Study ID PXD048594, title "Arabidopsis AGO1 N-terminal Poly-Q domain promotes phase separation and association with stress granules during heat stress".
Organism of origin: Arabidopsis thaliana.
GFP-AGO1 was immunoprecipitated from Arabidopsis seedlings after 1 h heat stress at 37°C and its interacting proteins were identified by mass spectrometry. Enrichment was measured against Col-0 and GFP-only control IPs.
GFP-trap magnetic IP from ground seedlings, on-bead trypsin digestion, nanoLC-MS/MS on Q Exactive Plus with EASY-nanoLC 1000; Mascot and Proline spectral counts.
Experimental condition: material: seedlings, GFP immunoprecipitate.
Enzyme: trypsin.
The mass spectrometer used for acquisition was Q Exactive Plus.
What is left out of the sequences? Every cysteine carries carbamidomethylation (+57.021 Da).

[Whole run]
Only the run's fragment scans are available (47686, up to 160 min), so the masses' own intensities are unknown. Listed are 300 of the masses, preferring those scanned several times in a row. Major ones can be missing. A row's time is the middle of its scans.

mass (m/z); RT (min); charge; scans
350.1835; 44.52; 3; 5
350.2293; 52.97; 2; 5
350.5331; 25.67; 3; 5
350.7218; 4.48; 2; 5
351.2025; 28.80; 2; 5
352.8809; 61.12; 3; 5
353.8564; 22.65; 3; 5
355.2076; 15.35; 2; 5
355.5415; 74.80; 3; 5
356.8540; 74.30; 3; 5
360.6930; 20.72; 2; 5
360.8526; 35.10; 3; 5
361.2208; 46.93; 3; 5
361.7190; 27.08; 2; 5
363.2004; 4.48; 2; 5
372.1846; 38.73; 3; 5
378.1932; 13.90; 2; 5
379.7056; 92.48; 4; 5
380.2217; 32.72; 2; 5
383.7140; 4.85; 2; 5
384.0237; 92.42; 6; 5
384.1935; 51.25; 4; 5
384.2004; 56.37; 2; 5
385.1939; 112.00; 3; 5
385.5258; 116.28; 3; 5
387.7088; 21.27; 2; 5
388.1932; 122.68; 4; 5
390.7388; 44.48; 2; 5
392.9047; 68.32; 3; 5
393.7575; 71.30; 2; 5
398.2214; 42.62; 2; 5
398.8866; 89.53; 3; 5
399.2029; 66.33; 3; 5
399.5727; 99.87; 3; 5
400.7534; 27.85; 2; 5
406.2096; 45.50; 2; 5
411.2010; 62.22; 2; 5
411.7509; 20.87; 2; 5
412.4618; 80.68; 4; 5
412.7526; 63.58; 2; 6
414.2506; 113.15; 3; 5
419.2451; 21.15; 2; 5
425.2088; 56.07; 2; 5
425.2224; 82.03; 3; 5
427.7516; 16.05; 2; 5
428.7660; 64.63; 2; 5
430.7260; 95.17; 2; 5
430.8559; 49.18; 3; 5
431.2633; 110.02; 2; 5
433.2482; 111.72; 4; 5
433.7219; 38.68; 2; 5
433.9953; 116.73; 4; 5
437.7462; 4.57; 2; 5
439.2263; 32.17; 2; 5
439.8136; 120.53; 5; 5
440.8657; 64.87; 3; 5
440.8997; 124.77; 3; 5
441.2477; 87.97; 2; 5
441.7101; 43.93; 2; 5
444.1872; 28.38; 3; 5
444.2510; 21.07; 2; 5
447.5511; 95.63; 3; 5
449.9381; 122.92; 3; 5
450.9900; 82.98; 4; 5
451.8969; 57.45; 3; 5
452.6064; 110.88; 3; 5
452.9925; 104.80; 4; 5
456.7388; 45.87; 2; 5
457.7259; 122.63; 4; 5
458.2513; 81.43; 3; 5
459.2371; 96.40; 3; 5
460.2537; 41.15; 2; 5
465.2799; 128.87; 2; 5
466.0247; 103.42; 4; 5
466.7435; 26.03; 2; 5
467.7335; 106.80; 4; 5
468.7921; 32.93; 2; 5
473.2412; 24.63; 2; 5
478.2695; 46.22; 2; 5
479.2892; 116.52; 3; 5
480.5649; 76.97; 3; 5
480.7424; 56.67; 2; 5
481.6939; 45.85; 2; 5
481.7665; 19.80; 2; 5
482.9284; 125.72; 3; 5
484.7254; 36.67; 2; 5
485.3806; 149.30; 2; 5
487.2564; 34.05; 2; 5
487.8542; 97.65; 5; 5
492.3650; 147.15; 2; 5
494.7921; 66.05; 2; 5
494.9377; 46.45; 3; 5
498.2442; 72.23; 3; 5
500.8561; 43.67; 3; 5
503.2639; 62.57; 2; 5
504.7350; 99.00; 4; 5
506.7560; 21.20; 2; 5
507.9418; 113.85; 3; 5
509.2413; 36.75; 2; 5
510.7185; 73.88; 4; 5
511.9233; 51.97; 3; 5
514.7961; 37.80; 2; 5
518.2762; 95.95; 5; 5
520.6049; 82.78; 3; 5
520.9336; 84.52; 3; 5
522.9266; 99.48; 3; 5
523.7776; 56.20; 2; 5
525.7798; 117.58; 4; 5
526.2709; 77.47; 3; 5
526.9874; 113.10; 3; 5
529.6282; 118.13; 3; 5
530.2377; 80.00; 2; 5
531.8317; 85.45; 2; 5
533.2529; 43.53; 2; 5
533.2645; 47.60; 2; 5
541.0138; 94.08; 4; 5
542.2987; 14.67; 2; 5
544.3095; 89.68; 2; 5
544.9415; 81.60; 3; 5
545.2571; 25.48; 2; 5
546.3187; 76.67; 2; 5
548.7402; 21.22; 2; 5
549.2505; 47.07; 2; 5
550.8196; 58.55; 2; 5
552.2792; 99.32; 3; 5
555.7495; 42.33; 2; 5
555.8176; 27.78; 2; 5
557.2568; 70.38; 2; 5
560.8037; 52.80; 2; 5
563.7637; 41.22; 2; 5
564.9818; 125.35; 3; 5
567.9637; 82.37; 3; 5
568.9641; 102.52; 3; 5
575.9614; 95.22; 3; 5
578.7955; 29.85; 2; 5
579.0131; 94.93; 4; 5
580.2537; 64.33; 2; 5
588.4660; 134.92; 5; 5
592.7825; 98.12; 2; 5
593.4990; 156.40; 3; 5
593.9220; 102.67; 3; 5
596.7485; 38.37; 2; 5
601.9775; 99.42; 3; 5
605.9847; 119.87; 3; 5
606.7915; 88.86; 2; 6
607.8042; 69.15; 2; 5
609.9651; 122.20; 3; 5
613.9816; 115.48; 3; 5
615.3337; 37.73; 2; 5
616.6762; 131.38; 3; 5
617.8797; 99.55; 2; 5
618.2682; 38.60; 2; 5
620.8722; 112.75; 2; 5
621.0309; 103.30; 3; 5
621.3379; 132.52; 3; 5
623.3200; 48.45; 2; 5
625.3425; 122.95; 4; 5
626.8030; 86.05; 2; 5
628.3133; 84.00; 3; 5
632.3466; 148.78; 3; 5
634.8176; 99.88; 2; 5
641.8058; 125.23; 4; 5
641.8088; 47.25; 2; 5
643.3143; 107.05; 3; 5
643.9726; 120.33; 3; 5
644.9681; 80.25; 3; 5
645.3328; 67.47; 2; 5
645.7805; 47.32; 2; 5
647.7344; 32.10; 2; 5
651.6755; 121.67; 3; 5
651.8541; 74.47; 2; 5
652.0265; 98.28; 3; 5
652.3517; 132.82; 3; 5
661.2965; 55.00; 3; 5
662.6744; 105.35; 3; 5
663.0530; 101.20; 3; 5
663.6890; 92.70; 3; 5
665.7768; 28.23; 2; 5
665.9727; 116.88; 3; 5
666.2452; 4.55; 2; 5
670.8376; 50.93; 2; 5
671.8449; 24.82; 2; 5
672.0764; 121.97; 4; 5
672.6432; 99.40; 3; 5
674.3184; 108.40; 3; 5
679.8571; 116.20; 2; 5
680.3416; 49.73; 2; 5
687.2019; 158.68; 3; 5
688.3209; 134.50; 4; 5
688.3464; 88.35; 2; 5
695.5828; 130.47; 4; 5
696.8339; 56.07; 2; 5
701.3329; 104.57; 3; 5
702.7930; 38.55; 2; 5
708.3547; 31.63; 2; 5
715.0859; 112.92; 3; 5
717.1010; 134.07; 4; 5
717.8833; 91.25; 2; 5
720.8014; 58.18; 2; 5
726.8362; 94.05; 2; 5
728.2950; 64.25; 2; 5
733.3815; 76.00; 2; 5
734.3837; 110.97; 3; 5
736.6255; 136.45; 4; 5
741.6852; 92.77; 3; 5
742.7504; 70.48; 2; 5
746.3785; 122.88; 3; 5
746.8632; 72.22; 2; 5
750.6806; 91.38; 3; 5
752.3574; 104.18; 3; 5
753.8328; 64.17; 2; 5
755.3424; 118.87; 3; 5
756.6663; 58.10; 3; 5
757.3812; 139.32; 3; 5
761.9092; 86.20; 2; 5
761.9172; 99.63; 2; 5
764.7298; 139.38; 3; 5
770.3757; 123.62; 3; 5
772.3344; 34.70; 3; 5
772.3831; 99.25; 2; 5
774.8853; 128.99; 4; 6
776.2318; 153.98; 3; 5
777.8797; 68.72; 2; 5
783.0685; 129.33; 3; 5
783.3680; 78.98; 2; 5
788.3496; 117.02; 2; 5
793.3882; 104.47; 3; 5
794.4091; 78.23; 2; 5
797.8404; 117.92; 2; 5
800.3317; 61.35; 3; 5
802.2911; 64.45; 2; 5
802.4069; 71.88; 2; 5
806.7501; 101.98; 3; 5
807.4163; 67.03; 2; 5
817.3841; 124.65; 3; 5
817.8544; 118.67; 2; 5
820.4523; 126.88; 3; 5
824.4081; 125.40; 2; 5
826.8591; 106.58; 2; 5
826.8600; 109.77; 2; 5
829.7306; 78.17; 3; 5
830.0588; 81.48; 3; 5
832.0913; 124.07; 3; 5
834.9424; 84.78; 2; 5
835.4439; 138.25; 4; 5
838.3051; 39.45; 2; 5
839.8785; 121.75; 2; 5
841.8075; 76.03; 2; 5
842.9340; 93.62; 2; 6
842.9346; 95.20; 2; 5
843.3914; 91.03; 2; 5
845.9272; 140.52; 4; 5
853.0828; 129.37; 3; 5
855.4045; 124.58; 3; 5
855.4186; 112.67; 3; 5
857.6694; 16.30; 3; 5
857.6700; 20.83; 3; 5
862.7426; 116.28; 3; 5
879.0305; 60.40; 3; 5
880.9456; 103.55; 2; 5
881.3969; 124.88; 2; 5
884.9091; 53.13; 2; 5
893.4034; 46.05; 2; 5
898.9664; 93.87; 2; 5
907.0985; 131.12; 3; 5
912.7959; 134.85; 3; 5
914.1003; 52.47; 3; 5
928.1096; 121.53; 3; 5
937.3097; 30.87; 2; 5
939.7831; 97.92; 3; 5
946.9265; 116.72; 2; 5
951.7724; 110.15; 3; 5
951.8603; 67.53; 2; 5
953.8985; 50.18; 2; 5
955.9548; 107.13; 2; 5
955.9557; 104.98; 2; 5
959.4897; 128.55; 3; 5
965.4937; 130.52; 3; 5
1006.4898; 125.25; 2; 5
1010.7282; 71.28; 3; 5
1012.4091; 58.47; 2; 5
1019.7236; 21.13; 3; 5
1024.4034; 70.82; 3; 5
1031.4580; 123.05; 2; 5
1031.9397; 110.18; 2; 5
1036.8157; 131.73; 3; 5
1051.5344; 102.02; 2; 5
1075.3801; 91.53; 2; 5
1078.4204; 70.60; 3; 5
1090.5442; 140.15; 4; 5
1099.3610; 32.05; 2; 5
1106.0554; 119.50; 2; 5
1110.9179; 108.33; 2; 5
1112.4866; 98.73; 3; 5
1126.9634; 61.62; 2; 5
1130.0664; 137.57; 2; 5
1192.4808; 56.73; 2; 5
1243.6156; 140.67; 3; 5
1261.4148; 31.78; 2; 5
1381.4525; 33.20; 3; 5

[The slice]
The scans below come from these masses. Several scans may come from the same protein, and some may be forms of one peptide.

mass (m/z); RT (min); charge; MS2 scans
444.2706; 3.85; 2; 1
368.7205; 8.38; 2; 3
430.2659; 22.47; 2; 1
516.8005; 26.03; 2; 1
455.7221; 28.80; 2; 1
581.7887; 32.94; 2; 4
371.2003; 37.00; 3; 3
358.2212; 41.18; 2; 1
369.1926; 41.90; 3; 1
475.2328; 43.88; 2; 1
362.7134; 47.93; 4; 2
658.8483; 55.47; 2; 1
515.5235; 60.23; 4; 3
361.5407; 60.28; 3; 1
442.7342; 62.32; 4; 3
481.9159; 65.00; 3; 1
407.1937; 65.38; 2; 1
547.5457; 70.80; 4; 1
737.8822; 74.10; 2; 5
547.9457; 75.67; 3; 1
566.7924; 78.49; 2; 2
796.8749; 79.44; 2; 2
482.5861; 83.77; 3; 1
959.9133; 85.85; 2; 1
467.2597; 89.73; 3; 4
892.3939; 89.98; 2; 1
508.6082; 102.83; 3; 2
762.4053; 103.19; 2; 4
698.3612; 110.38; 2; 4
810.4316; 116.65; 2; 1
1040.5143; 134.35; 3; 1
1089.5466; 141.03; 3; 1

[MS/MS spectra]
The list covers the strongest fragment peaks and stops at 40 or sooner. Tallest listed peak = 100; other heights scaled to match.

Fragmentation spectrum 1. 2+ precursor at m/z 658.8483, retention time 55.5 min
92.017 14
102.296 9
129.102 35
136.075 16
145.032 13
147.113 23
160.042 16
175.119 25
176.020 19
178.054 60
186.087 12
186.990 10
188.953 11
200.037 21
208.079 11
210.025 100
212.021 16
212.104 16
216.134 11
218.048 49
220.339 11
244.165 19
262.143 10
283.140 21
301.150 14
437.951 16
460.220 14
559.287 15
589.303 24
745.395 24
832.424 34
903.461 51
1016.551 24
Annotation: y1 175.12; y6 589.30; y8 745.40; y9 832.42; y10 903.46; y11 1016.55; b4 301.15; b3-H2O 212.10; b4-H2O 283.14
Best candidate: GATALASGVGTGAQR
Reliability: 90%
From: Chlorophyll a-b binding protein, chloroplastic (AN1_LOCUS1714, A0A654EA44)

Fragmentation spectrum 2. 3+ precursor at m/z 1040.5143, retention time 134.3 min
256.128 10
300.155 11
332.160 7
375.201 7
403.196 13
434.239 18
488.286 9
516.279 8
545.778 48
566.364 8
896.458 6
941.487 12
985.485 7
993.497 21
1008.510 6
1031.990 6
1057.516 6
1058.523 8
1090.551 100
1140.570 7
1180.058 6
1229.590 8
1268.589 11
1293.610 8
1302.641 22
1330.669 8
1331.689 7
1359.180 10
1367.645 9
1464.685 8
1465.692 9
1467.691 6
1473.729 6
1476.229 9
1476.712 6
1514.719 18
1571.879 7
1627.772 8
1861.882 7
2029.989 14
Annotation: y4 434.24; y8 896.46; y9 993.50; y10 1090.55; y10++ 545.78; y14 1464.69; y20++ 1057.52; y24++ 1302.64; y25++ 1359.18; y27++ 1476.23; b3 256.13; b4 403.20; b5 516.28; b12 1330.67; b19 2029.99; y24-H2O++ 1293.61; y27-NH3++ 1467.69; a4 375.20; a5 488.29; int(LDA) 300.16; int(PSF) 332.16; y14 M+1 1465.69
Best candidate: APSFIFVEDRPAPLDATSDPPSLFDGTTR
Reliability: 90%
From: Glutathione S-transferase L3 (GSTL3, Q9LZ06)

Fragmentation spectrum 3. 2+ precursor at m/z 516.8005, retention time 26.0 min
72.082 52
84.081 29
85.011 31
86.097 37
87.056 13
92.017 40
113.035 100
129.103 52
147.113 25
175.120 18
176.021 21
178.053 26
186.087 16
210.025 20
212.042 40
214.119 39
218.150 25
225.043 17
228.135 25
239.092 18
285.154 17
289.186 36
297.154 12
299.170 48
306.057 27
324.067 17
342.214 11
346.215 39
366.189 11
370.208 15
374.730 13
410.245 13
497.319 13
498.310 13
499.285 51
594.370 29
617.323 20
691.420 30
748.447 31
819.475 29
Annotation: y1 175.12; y4 497.32; y5 594.37; y6 691.42; y6++ 346.22; y7 748.45; y7++ 374.73; y8 819.48; y8++ 410.25; b2 214.12; b3 285.15; imm. V 72.08; imm. K-NH3 84.08; imm. N 87.06
Best candidate: VNAGPPPPKR
Reliability: 99%
From: 29 kDa ribonucleoprotein, chloroplastic (CP29A, Q43349) (or a close relative)

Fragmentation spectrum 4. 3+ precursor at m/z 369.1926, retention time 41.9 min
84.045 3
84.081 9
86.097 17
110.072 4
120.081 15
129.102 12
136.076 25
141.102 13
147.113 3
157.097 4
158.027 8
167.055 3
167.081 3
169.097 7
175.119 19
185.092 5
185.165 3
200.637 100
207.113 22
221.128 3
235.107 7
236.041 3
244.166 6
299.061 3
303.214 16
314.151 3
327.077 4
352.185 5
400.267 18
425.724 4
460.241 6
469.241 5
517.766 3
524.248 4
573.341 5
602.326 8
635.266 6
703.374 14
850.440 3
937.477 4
Annotation: y1 175.12; y2 303.21; y3 400.27; y3++ 200.64; y5 602.33; y6 703.37; y7 850.44; y7++ 425.72; y8 937.48; y8++ 469.24; y9++ 517.77; b2 169.10; a2 141.10; int(PS-CO) 157.10; int(PS-H2O) 167.08; int(PS) 185.09; int(SF-CO) 207.11; int(SF) 235.11; int(PSFTSD) 635.27; imm. K-NH3 84.08; imm. F 120.08
Best candidate: APSFTSDPKR
Reliability: 99%
From: Serrate RNA effector molecule (SE, Q9ZVD0)

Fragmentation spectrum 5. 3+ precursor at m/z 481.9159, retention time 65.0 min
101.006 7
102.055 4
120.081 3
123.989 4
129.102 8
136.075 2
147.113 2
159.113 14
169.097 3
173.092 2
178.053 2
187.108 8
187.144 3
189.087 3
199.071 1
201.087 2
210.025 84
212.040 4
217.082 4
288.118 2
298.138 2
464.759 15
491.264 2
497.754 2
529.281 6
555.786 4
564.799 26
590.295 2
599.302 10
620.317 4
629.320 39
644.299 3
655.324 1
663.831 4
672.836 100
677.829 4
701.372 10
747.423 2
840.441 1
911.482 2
Annotation: y6 701.37; y8++ 464.76; y9++ 529.28; y10++ 564.80; y11++ 629.32; y12++ 672.84; b2 187.11; y7-NH3 840.44; y8-NH3 911.48; y11-H2O++ 620.32; y12-H2O++ 663.83; b2-H2O 169.10; b3-H2O 298.14; a2 159.11; int(EA-CO) 173.09; int(SE-CO) 189.09; int(SE-H2O) 199.07; int(EA) 201.09; int(SE) 217.08; int(SEA) 288.12; imm. E 102.06; imm. F 120.08
Best candidate: VSEAEARPPRGQF
Reliability: 99%
From: 29 kDa ribonucleoprotein, chloroplastic (CP29A, Q43349)

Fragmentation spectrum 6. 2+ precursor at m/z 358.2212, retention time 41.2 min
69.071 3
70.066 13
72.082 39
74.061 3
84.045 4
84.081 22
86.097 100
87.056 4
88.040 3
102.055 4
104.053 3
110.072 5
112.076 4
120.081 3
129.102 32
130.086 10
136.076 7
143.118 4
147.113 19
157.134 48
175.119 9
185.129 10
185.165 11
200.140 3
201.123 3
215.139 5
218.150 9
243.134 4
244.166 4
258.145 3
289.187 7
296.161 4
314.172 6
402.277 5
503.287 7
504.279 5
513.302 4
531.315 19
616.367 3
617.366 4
Annotation: y1 147.11; y2 218.15; y3 289.19; y5 531.32; b2 185.13; b3 314.17; y1-H2O 129.10; y1-NH3 130.09; y2-H2O 200.14; y2-NH3 201.12; y5-H2O 513.30; b3-H2O 296.16; a2 157.13; int(IE-CO) 215.14; int(IE) 243.13; imm. E-H2O 84.05; imm. K-NH3 84.08; imm. L/I 86.10; imm. E 102.06
Best candidate: AIELAAK
Reliability: 98%
From: Probable mitochondrial-processing peptidase subunit alpha-1, mitochondrial (MPPalpha1, Q9ZU25)

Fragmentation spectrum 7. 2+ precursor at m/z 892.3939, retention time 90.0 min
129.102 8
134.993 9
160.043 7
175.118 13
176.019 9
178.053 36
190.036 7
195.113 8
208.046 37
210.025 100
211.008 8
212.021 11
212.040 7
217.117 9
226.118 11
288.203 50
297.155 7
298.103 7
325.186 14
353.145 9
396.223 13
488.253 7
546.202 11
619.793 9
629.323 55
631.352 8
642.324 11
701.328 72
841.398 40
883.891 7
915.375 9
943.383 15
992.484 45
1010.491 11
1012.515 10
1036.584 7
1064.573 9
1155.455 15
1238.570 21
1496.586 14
Annotation: y1 175.12; y2 288.20; y5 629.32; y7 841.40; y10 1238.57; y10++ 619.79; b5 546.20; b8 943.38; b10 1155.46; b13 1496.59; b3-H2O 298.10; a8 915.38; p-NH3++ 883.89
Best candidate: (ac)-ADSETPYHPDPEDLR
Reliability: 90%
From: Protein LURP-one-related 7 (At2g30270, Q8GWL2)

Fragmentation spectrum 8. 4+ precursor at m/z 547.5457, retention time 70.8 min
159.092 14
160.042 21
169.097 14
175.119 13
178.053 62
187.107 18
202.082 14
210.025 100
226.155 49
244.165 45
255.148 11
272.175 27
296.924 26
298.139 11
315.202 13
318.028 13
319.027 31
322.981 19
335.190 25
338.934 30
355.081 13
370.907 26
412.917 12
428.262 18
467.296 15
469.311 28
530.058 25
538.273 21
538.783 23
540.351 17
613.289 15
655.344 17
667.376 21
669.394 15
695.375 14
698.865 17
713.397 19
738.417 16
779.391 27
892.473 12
Annotation: y2 244.17; y4 469.31; y5 540.35; y6 669.39; b5 467.30; b7 667.38; b8 738.42; b14++ 695.38; y2-H2O 226.16
Best candidate: KAAPVAEAPKPAEEEEAPKPK
Reliability: 90%
From: Probable elongation factor 1-gamma 2 (At1g57720, Q9FVT2)

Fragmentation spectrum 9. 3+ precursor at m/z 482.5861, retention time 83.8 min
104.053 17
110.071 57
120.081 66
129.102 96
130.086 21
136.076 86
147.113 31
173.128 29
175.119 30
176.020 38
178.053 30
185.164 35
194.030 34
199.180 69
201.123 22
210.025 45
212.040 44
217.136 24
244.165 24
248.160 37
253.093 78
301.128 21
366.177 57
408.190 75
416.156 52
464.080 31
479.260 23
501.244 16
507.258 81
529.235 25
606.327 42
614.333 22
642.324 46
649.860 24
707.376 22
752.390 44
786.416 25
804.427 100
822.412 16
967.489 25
Annotation: y1 147.11; y2 248.16; y3 408.19; y4 507.26; y5 606.33; y6 707.38; y7 804.43; y8 967.49; b4 479.26; b5 642.32; y1-H2O 129.10; y1-NH3 130.09; y7-H2O 786.42; b7-H2O 822.41; a2 199.18; a5 614.33; int(TV-CO) 173.13; int(TV) 201.12; int(DH) 253.09; int(HY) 301.13; int(LDH) 366.18; int(DHY) 416.16; imm. H 110.07; imm. Y 136.08
Best candidate: LLDHYPTVVCTK
Reliability: 99%
From: Ribose-phosphate pyrophosphokinase 4 (PRS4, Q680A5)

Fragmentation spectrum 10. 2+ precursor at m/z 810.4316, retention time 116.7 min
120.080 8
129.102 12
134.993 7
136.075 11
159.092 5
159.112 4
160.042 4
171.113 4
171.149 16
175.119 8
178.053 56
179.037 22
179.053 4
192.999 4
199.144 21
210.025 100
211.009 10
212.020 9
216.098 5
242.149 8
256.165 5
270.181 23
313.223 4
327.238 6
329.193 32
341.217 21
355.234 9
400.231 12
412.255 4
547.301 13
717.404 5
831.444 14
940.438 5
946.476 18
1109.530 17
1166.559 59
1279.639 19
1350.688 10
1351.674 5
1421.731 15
Annotation: y1 175.12; y3 329.19; y4 400.23; y5 547.30; y7 717.40; y8 831.44; y9 946.48; y10 1109.53; y11 1166.56; y12 1279.64; y13 1350.69; y14 1421.73; b2 199.14; b3 270.18; b4 341.22; a2 171.15; a4 313.22; int(VA) 171.11; int(VAA) 242.15; int(AAL) 256.17; int(VAAL) 355.23; imm. F 120.08; imm. Y 136.08
Best candidate: VVAALGYDNGIFAPGR
Reliability: 99%
From: Beta-glucosidase 44 (BGLU44, Q9LV33) (or a close relative)

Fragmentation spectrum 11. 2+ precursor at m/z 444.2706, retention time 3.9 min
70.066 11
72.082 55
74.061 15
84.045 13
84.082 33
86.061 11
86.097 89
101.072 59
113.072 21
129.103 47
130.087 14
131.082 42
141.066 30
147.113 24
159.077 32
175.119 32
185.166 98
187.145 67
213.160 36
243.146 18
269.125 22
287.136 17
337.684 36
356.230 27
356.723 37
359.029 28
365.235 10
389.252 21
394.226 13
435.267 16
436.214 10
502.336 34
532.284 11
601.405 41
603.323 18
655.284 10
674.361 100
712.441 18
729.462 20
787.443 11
Annotation: y1 147.11; y3 389.25; y4 502.34; y5 601.41; y6 729.46; y6++ 365.24; b2 159.08; b3 287.14; y1-H2O 129.10; y1-NH3 130.09; y6-NH3 712.44; y6-NH3++ 356.72; b2-H2O 141.07; b3-H2O 269.13; a2 131.08; p-H2O++ 435.27; int(VI-CO) 185.17; int(VI) 213.16; int(NK) 243.15; int(INK) 356.23; imm. V 72.08; imm. T 74.06; imm. Q-NH3 84.05; imm. K-NH3 84.08; imm. L/I 86.10; imm. Q 101.07
Best candidate: GTQVINKK
Reliability: 99%
From: BIIDXI-like protein At5g11420 (At5g11420, Q9LYE7)

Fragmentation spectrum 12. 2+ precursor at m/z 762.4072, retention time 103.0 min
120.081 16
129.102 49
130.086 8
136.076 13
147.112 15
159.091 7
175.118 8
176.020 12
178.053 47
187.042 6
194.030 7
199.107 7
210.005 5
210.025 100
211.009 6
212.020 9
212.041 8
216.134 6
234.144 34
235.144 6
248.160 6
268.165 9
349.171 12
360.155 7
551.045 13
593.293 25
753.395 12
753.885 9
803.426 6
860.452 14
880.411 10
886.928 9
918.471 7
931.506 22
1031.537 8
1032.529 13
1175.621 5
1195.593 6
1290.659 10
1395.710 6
Annotation: y1 147.11; y2 234.14; y3 349.17; y5 593.29; y7 803.43; y8 860.45; y10 1032.53; y11 1195.59; y13 1395.71; b2 216.13; b12 1290.66; y1-H2O 129.10; y1-NH3 130.09; b2-NH3 199.11; p-H2O++ 753.40; p-NH3++ 753.89; int(GPL) 268.17; int(PFD) 360.16; imm. F 120.08; imm. Y 136.08
Best candidate: KSLYTAGPLPFDSK
Reliability: 99%
From: Protein argonaute 5 (AGO5, Q9SJK3)

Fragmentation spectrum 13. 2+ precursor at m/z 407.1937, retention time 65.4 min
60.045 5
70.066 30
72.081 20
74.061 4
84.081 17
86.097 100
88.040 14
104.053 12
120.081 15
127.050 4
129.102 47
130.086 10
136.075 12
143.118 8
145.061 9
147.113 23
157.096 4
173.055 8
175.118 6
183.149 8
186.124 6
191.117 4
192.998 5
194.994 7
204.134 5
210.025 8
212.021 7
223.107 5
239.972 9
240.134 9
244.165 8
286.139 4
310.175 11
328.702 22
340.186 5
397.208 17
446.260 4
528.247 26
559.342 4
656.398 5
Annotation: y1 147.11; y2 310.18; y3 397.21; y4 528.25; b2 173.06; b3 286.14; y1-H2O 129.10; y1-NH3 130.09; a1 88.04; a2 145.06; imm. S 60.05; imm. K-NH3 84.08; imm. L/I 86.10; imm. M 104.05; imm. Y 136.08
Best candidate: DGLMSYK
Reliability: 99%
From: Serrate RNA effector molecule (SE, Q9ZVD0)

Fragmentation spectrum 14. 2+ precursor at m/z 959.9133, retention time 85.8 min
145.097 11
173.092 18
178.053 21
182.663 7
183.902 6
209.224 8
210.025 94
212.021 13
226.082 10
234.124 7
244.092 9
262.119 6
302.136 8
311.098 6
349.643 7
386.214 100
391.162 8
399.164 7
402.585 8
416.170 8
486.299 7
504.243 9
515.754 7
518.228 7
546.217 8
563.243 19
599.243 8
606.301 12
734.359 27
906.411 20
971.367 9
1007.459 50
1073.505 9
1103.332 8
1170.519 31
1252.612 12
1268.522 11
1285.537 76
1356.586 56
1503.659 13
Annotation: y4 386.21; y6 606.30; y7 734.36; y9 906.41; y10 1007.46; y11 1170.52; y12 1285.54; y13 1356.59; y14 1503.66; b2 173.09; b3 302.14; b5 563.24; y12-NH3 1268.52; b5-NH3 546.22; a2 145.10; int(EN-H2O) 226.08; int(NF-CO) 234.12; int(EN) 244.09; int(NF) 262.12; int(ENF) 391.16
Best candidate: TAENFAN(deam)YTGDQGYPGGR
Reliability: 99%
From: Chlorophyll a-b binding protein, chloroplastic (AN1_LOCUS1714, A0A654EA44)

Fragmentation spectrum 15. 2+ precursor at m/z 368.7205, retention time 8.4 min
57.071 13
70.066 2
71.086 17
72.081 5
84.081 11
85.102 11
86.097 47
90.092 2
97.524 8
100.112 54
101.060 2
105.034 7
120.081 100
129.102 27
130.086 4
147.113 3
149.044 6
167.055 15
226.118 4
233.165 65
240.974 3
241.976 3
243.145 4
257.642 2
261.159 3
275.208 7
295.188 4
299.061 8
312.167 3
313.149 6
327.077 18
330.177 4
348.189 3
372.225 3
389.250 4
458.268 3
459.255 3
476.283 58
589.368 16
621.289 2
Annotation: y1 147.11; y4 389.25; y6 589.37; y6++ 295.19; b2 261.16; b3 348.19; b4 476.28; y1-H2O 129.10; y1-NH3 130.09; y4-NH3 372.23; b2-H2O 243.15; b3-H2O 330.18; b4-H2O 458.27; b4-NH3 459.26; a2 233.17; imm. K-NH3 84.08; imm. L/I 86.10; imm. F 120.08
Best candidate: FLSKGGK
Reliability: 95%
From: Reverse transcriptase domain-containing protein (AXX17_ATUG00130, A0A178U878)

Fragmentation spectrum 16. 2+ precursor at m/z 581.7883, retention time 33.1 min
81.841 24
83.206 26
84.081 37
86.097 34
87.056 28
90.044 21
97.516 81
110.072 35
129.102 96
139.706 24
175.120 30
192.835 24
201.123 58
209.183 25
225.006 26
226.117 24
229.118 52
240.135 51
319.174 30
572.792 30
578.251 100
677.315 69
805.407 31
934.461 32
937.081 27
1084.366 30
Annotation: y1 175.12; y3 319.17; y6 578.25; y7 677.32; y8 805.41; y9 934.46; b2 229.12; a2 201.12; p-H2O++ 572.79; imm. K-NH3 84.08; imm. L/I 86.10
Best candidate: DIEKVGSDSGR
Reliability: 99%
From: Peptidyl-prolyl cis-trans isomerase CYP19-1 (CYP19-1, Q38900)

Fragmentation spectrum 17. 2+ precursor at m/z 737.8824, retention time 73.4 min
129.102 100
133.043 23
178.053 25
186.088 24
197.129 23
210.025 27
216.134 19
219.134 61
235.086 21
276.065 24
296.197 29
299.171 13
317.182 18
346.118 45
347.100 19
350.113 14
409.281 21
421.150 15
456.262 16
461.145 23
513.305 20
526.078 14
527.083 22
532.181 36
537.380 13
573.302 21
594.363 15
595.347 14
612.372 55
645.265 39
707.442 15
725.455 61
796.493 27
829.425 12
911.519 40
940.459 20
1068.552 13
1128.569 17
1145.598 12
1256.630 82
Annotation: y2 219.13; b3 317.18; b5 513.31; b6 612.37; b7 725.46; b8 796.49; b9 911.52; b9++ 456.26; b11 1128.57; b12 1256.63; b3-H2O 299.17; b6-H2O 594.36; b6-NH3 595.35; b7-H2O 707.44; int(GQ) 186.09; int(PV) 197.13; int(SK) 216.13; int(DC) 276.07; int(PVV) 296.20; int(CGQ) 346.12; int(ADC) 347.10; int(PVVI) 409.28; int(DCGQ) 461.15; imm. C(cam) 133.04
Best candidate: TSKPVVIADCGQIS
Reliability: 99%
From: Peptidyl-prolyl cis-trans isomerase CYP19-1 (CYP19-1, Q38900)

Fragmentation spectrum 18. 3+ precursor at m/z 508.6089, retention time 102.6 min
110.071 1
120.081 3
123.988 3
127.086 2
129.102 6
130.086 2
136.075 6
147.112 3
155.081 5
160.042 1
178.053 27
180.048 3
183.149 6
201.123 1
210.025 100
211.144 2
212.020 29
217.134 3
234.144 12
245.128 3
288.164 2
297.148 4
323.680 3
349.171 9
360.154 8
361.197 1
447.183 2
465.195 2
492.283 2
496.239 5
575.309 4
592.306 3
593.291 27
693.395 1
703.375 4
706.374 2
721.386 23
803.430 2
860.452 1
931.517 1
The same neutral mass as scan 12, at another charge and at about the same time. Shared peaks include scan 12's y1, y2, y3, y5, y7 and y8.
Annotation: y1 147.11; y2 234.14; y3 349.17; y4 496.24; y5 593.29; y5++ 297.15; y6 706.37; y7 803.43; y8 860.45; b4 492.28; b7 721.39; b7++ 361.20; b9 931.52; y1-H2O 129.10; y1-NH3 130.09; b5-H2O++ 288.16; b6-H2O++ 323.68; b7-H2O 703.38; a7 693.40; int(PFD) 360.15; int(PFDS) 447.18; imm. F 120.08; imm. Y 136.08
Best candidate: KSLYTAGPLPFDSK
Reliability: 99%
From: Protein argonaute 5 (AGO5, Q9SJK3)

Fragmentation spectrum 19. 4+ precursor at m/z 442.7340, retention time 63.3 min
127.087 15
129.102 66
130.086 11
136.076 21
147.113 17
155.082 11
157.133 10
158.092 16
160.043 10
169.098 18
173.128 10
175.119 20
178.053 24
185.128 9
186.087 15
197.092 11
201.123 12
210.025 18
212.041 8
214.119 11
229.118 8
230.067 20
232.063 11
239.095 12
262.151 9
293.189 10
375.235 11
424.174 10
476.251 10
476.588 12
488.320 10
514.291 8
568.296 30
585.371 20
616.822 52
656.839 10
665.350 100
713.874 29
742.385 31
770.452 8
Against scan 3, this peptide measures about 735.32 Da heavier. The peaks in common include that scan's b2 and y1. Shifted by that mass, divided by the ion's charge: scan 3's y6++ to 713.87 (y12++ here), y7++ to 742.39 (y13++ here).
Annotation: y1 175.12; y2 262.15; y9++ 568.30; y10++ 616.82; y11++ 665.35; y12++ 713.87; y12+++ 476.25; y13++ 742.39; b2 214.12; y1-NH3 158.09; y11-NH3++ 656.84; b2-NH3 197.09; int(GP-CO) 127.09; int(GP) 155.08; int(NA) 186.09; y12+++ M+1 476.59
Best candidate: VNAGPPPPKREESFSR
Reliability: 99%
From: 29 kDa ribonucleoprotein, chloroplastic (CP29A, Q43349)

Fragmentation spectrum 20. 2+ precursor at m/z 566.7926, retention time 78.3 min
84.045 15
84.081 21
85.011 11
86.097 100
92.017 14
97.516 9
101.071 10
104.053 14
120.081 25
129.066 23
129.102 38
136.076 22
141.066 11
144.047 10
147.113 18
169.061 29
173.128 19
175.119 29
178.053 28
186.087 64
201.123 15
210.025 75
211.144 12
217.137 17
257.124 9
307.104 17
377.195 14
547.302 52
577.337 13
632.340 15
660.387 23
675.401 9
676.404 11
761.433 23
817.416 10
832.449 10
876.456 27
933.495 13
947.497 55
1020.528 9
Annotation: y1 175.12; y3 377.20; y5 547.30; y6 660.39; y7 761.43; y8 876.46; y9 947.50; b2 186.09; b3 257.12; b2-NH3 169.06; imm. Q-NH3 84.05; imm. L/I 86.10; imm. Q 101.07; imm. M 104.05
Best candidate: GQADTIGIAMR
Reliability: 99%
From: DNA-directed RNA polymerase subunit alpha (rpoA, P56762)

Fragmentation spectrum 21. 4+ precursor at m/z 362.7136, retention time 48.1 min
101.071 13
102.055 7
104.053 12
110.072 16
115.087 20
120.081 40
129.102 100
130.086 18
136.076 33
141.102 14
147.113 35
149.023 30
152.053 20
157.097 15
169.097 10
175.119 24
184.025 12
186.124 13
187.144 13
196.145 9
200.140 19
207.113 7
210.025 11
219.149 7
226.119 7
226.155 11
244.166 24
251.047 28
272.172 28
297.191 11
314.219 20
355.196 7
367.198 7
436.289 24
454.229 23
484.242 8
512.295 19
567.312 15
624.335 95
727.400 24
Annotation: y1 147.11; y2 244.17; y6 727.40; y9++ 512.30; b2 200.14; b3 297.19; y1-H2O 129.10; y1-NH3 130.09; y2-H2O 226.16; y3-H2O 355.20; y4-H2O 484.24; imm. Q 101.07; imm. E 102.06
Best candidate: KAPQPAKPKEEPK
Reliability: 99%
From: Probable elongation factor 1-gamma 2 (At1g57720, Q9FVT2)

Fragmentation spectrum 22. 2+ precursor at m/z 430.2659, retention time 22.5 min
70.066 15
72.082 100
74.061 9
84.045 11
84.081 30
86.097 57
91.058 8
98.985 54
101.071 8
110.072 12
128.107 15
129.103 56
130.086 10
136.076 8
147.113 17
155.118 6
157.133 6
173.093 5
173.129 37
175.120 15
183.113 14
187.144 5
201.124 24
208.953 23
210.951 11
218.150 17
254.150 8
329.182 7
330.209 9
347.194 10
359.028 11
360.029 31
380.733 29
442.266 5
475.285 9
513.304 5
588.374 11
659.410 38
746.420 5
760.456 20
Annotation: y1 147.11; y2 218.15; y3 347.19; y4 475.29; y5 588.37; y6 659.41; y6++ 330.21; y7 760.46; y7++ 380.73; b2 201.12; y1-H2O 129.10; y1-NH3 130.09; y3-H2O 329.18; b2-H2O 183.11; b3-H2O 254.15; a2 173.13; int(TA) 173.09; int(ALKE) 442.27; imm. V 72.08; imm. T 74.06; imm. E-H2O 84.05; imm. K-NH3 84.08; imm. L/I 86.10
Best candidate: VTALKEAK
Reliability: 99%
From: Large ribosomal subunit protein eL27y (RPL27B, Q8LCL3) (or a close relative)

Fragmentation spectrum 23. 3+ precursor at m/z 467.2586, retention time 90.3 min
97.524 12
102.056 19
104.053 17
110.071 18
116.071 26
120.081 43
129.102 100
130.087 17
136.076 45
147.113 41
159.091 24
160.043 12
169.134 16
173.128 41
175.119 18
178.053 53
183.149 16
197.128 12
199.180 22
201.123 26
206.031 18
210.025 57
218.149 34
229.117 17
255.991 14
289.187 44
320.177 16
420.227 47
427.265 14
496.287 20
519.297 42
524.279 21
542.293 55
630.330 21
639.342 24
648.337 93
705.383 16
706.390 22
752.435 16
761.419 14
Annotation: y1 147.11; y2 218.15; y3 289.19; y4 420.23; y5 519.30; y6 648.34; y7 761.42; b4 427.27; b5 542.29; b6 639.34; b6++ 320.18; b7 752.44; y1-H2O 129.10; y1-NH3 130.09; y2-NH3 201.12; y6-H2O 630.33; b5-H2O 524.28; int(EV) 229.12; imm. E 102.06; imm. M 104.05
Best candidate: LKGQDPLEVMAAK
Reliability: 99%
From: Serrate RNA effector molecule (SE, Q9ZVD0)

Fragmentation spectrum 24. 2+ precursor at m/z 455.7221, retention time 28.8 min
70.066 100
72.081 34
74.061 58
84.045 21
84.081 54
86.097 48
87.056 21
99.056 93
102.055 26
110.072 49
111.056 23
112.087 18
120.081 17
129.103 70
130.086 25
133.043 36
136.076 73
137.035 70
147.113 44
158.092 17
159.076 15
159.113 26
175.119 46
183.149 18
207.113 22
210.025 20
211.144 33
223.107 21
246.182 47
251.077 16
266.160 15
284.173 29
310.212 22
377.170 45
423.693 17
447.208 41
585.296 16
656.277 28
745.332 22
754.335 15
Annotation: y1 175.12; y6 754.34; y1-NH3 158.09; p-NH3++ 447.21; imm. E-H2O 84.05; imm. E 102.06; imm. R-NH3 112.09; imm. F 120.08
Best candidate: REESFSR
Reliability: 90%
From: 29 kDa ribonucleoprotein, chloroplastic (CP29A, Q43349)

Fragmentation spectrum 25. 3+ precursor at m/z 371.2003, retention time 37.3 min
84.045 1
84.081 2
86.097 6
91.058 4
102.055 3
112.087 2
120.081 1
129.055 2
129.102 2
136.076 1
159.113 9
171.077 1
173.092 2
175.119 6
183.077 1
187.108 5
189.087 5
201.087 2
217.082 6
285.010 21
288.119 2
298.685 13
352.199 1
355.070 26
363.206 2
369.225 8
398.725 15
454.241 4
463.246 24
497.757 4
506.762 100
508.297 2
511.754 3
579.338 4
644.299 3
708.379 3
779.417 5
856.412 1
Against scan 5, the neutral mass is about 332.15 Da lighter. Shared peaks include that scan's b2. Moved by the same mass, divided by the ion's charge: that scan's y6 to 369.23 (y3 here), y8++ to 298.69 (y5++ here), y9++ to 363.21 (y6++ here), y10++ to 398.73 (y7++ here), y11++ to 463.25 (y8++ here).
Annotation: y1 175.12; y3 369.23; y5++ 298.69; y6++ 363.21; y7++ 398.73; y8++ 463.25; y9++ 506.76; b2 187.11; y3-NH3 352.20; y4-NH3 508.30; y5-NH3 579.34; y6-NH3 708.38; y7-NH3 779.42; y8-H2O++ 454.24; y9-H2O++ 497.76; a2 159.11; int(EA-CO) 173.09; int(EA-H2O) 183.08; int(SE-CO) 189.09; int(EA) 201.09; int(SE) 217.08; int(SEA) 288.12; imm. E-H2O 84.05; imm. E 102.06; imm. R-NH3 112.09
Best candidate: VSEAEARPPR
Reliability: 99%
From: 29 kDa ribonucleoprotein, chloroplastic (CP29A, Q43349) (or a close relative)

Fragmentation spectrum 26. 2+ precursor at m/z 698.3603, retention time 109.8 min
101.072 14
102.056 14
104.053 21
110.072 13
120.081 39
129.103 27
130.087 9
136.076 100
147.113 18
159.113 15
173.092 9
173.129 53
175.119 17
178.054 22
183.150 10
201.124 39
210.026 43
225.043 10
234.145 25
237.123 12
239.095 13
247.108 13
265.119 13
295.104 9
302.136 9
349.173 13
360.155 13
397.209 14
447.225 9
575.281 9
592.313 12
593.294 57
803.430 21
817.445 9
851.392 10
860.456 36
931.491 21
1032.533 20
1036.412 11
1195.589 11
Against scan 12, this peptide measures about 128.09 Da lighter. The peaks in common include scan 12's y1, y2, y3, y8, y10 and y11.
Annotation: y1 147.11; y2 234.15; y3 349.17; y8 860.46; y9 931.49; y10 1032.53; y11 1195.59; b2 201.12; b6 593.29; b8 803.43; y1-H2O 129.10; y1-NH3 130.09; b4-H2O 447.23; b6-H2O 575.28; a2 173.13; int(TA) 173.09; int(YT-CO) 237.12; int(YT-H2O) 247.11; int(YT) 265.12; int(PFD) 360.16; imm. F 120.08; imm. Y 136.08
Best candidate: SLYTAGPLPFDSK
Reliability: 99%
From: Protein argonaute 5 (AGO5, Q9SJK3)

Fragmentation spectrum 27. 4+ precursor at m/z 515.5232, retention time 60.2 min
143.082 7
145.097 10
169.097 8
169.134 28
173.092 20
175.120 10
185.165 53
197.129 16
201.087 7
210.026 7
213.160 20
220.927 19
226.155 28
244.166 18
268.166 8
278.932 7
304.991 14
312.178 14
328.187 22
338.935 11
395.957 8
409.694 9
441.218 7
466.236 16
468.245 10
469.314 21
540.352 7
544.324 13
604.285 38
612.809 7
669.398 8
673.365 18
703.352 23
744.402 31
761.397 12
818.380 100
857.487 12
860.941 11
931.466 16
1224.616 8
Relative to scan 8, this peptide measures about 128.09 Da lighter. The peaks in common include that scan's y2, y4, y5 and y6.
Annotation: y2 244.17; y4 469.31; y5 540.35; y6 669.40; y11 1224.62; y11++ 612.81; y16++ 860.94; b2 143.08; y2-H2O 226.16
Best candidate: AAPVAEAPKPAEEEEAPKPK
Reliability: 90%
From: Probable elongation factor 1-gamma 2 (At1g57720, Q9FVT2)

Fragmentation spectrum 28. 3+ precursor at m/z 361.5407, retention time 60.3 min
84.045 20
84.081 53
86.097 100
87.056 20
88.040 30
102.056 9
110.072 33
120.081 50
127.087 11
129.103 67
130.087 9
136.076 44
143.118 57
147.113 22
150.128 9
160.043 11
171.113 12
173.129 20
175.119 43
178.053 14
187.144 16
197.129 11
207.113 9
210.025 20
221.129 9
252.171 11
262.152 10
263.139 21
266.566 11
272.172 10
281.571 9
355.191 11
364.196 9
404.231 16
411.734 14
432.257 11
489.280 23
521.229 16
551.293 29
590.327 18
Annotation: y1 175.12; y2 262.15; y4 432.26; y5 489.28; y6 590.33; y7++ 364.20; y7-H2O++ 355.19; y8-H2O++ 411.73; a1 87.06; imm. K-NH3 84.08; imm. L/I 86.10; imm. H 110.07
Best candidate: NKLHTGGLSR
Reliability: 98%
From: Beta-glucosidase 44 (BGLU44, Q9LV33)

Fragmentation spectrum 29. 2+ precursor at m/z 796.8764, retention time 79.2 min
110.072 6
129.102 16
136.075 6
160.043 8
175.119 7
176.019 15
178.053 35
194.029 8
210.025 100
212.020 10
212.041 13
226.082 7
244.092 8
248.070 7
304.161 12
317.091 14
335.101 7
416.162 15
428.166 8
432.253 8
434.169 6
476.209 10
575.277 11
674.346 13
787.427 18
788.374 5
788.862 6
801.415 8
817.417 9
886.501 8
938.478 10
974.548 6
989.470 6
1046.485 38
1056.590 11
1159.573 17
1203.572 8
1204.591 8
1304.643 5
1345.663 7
Annotation: y1 175.12; y4 432.25; y8 817.42; y10 989.47; y11 1046.49; y12 1159.57; y14 1345.66; b2 248.07; b3 335.10; b4 434.17; b3-H2O 317.09; b4-H2O 416.16
Best candidate: SCSVIGGDGDNVGSLR
Reliability: 90%
From: Abscisic acid receptor PYL4 (PYL4, O80920)

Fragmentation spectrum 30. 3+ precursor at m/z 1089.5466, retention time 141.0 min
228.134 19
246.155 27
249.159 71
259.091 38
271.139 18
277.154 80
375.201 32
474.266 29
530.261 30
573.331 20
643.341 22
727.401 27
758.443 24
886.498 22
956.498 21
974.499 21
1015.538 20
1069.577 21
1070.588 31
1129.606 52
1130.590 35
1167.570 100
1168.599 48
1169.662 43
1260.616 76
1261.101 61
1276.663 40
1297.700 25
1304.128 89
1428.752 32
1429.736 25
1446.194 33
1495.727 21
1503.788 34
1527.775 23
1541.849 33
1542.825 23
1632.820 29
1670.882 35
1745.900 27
Annotation: y2 246.16; y3 375.20; y4 474.27; y5 573.33; y7 758.44; y8 886.50; y9 1015.54; y10 1129.61; y11 1276.66; y13 1503.79; y14 1632.82; y15 1745.90; y17++ 974.50; y21++ 1167.57; y22++ 1260.62; y23++ 1304.13; y26++ 1446.19; y27++ 1495.73; b2 277.15; b5-NH3 530.26; b6-NH3 643.34; a2 249.16; int(NL) 228.13; int(VGN) 271.14
Best candidate: LYVGNLSWGVDDMALENLFNEQGKVVEAR
Reliability: 99%
From: 29 kDa ribonucleoprotein, chloroplastic (CP29A, Q43349)

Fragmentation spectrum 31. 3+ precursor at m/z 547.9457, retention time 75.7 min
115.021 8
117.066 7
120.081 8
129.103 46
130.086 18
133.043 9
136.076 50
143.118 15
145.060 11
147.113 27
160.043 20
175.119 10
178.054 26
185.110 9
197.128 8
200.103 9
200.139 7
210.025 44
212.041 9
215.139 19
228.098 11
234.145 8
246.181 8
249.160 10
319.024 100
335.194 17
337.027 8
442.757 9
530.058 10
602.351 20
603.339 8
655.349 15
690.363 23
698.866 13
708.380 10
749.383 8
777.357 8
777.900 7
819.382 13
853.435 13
Annotation: y1 147.11; y2 234.15; y3 335.19; y10++ 655.35; y11++ 698.87; y12++ 749.38; y13++ 777.90; b2 145.06; y1-H2O 129.10; y1-NH3 130.09; b3-H2O 228.10; a2 117.07; imm. Y 136.08
Best candidate: SGTSPKRW(ox)IYDTSK
Reliability: 60%
Also possible: SGTSP(ox)KRWIYDTSK (15%)
Localization is not certain.

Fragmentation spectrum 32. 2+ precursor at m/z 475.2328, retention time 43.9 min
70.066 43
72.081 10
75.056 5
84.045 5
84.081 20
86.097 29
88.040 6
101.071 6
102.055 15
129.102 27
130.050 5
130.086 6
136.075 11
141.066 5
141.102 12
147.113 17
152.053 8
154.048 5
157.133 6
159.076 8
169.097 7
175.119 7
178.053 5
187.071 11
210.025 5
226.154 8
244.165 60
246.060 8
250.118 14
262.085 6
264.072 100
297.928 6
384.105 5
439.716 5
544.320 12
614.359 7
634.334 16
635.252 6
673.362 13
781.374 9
Against scan 4, the neutral mass is about 156.10 Da lighter. Recurring here: that scan's b2. Moved by the same mass, divided by the ion's charge: scan 4's y2 to 147.11 (y1 here), y3 to 244.17 (y2 here), y8 to 781.37 (y7 here), y9++ to 439.72 (y8++ here).
Annotation: y1 147.11; y2 244.17; y7 781.37; y8++ 439.72; b2 169.10; y1-H2O 129.10; y1-NH3 130.09; y2-H2O 226.15; a2 141.10; imm. P 70.07; imm. K-NH3 84.08; imm. D 88.04
Best candidate: APSFTSDPK
Reliability: 99%
From: Serrate RNA effector molecule (SE, Q9ZVD0)

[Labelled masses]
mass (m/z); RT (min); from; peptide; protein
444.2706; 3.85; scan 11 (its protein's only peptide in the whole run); GTQVINKK; At5g11420 (rests on one peptide)
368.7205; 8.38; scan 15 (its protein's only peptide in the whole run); FLSKGGK; Reverse transcriptase domain-containing protein (A0A178U878) (rests on one peptide)
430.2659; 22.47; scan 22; VTALKEAK; RPL27B (or a close relative)
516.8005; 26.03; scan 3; VNAGPPPPKR; CP29A (or a close relative)
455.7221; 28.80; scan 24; REESFSR; CP29A
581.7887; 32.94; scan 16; DIEKVGSDSGR; CYP19-1
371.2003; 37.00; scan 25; VSEAEARPPR; CP29A (or a close relative)
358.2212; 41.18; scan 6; AIELAAK; MPPalpha1
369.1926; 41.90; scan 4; APSFTSDPKR; SE
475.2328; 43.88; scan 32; APSFTSDPK; SE
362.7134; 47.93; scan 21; KAPQPAKPKEEPK; At1g57720
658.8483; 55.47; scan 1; GATALASGVGTGAQR; Chlorophyll a-b binding protein, chloroplastic (A0A654EA44)
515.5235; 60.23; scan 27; AAPVAEAPKPAEEEEAPKPK; At1g57720
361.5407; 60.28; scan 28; NKLHTGGLSR; BGLU44
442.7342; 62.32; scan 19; VNAGPPPPKREESFSR; CP29A
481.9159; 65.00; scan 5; VSEAEARPPRGQF; CP29A
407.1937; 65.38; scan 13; DGLMSYK; SE
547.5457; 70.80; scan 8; KAAPVAEAPKPAEEEEAPKPK; At1g57720
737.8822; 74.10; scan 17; TSKPVVIADCGQIS; CYP19-1
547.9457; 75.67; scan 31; SGTSPKRW(ox)IYDTSK (uncertain); -
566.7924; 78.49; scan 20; GQADTIGIAMR; rpoA
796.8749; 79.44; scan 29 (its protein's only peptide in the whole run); SCSVIGGDGDNVGSLR; PYL4 (rests on one peptide)
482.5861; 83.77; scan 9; LLDHYPTVVCTK; PRS4
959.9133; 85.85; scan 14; TAENFAN(deam)YTGDQGYPGGR; Chlorophyll a-b binding protein, chloroplastic (A0A654EA44)
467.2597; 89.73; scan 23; LKGQDPLEVMAAK; SE
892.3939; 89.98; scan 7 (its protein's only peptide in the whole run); (ac)-ADSETPYHPDPEDLR; At2g30270 (rests on one peptide)
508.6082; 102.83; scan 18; KSLYTAGPLPFDSK; AGO5
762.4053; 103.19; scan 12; KSLYTAGPLPFDSK; AGO5
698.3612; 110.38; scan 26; SLYTAGPLPFDSK; AGO5
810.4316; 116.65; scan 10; VVAALGYDNGIFAPGR; BGLU44 (or a close relative)
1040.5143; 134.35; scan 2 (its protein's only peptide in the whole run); APSFIFVEDRPAPLDATSDPPSLFDGTTR; GSTL3 (rests on one peptide)
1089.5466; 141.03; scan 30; LYVGNLSWGVDDMALENLFNEQGKVVEAR; CP29A

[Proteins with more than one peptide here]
- Scans 1 and 14: 2 peptides of Chlorophyll a-b binding protein, chloroplastic (AN1_LOCUS1714, A0A654EA44). These scans cover residues 24-38 and 181-198 of its 258 residues.
- Scans 3, 5, 19, 24, 25 and 30: 6 peptides of 29 kDa ribonucleoprotein, chloroplastic (CP29A, Q43349). These scans cover residues 172-187, 259-287 and 330-342 of its 342 residues. 2 of the peptides could also come from a close relative.
- Scans 4, 13, 23 and 32: 4 peptides of Serrate RNA effector molecule (SE, Q9ZVD0). These scans cover residues 193-199, 329-338 and 459-471 of its 720 residues.
- Scans 8, 21 and 27: 3 peptides of Probable elongation factor 1-gamma 2 (At1g57720, Q9FVT2). These scans cover residues 219-252 of its 413 residues.
- Scans 10 and 28: 2 peptides of Beta-glucosidase 44 (BGLU44, Q9LV33). These scans cover residues 32-41 and 208-223 of its 512 residues. 1 of the peptides could also come from a close relative.
- Scans 12, 18 and 26: 2 peptides of Protein argonaute 5 (AGO5, Q9SJK3). These scans cover residues 220-233 of its 997 residues.
- Scans 16 and 17: 2 peptides of Peptidyl-prolyl cis-trans isomerase CYP19-1 (CYP19-1, Q38900). These scans cover residues 149-173 of its 173 residues.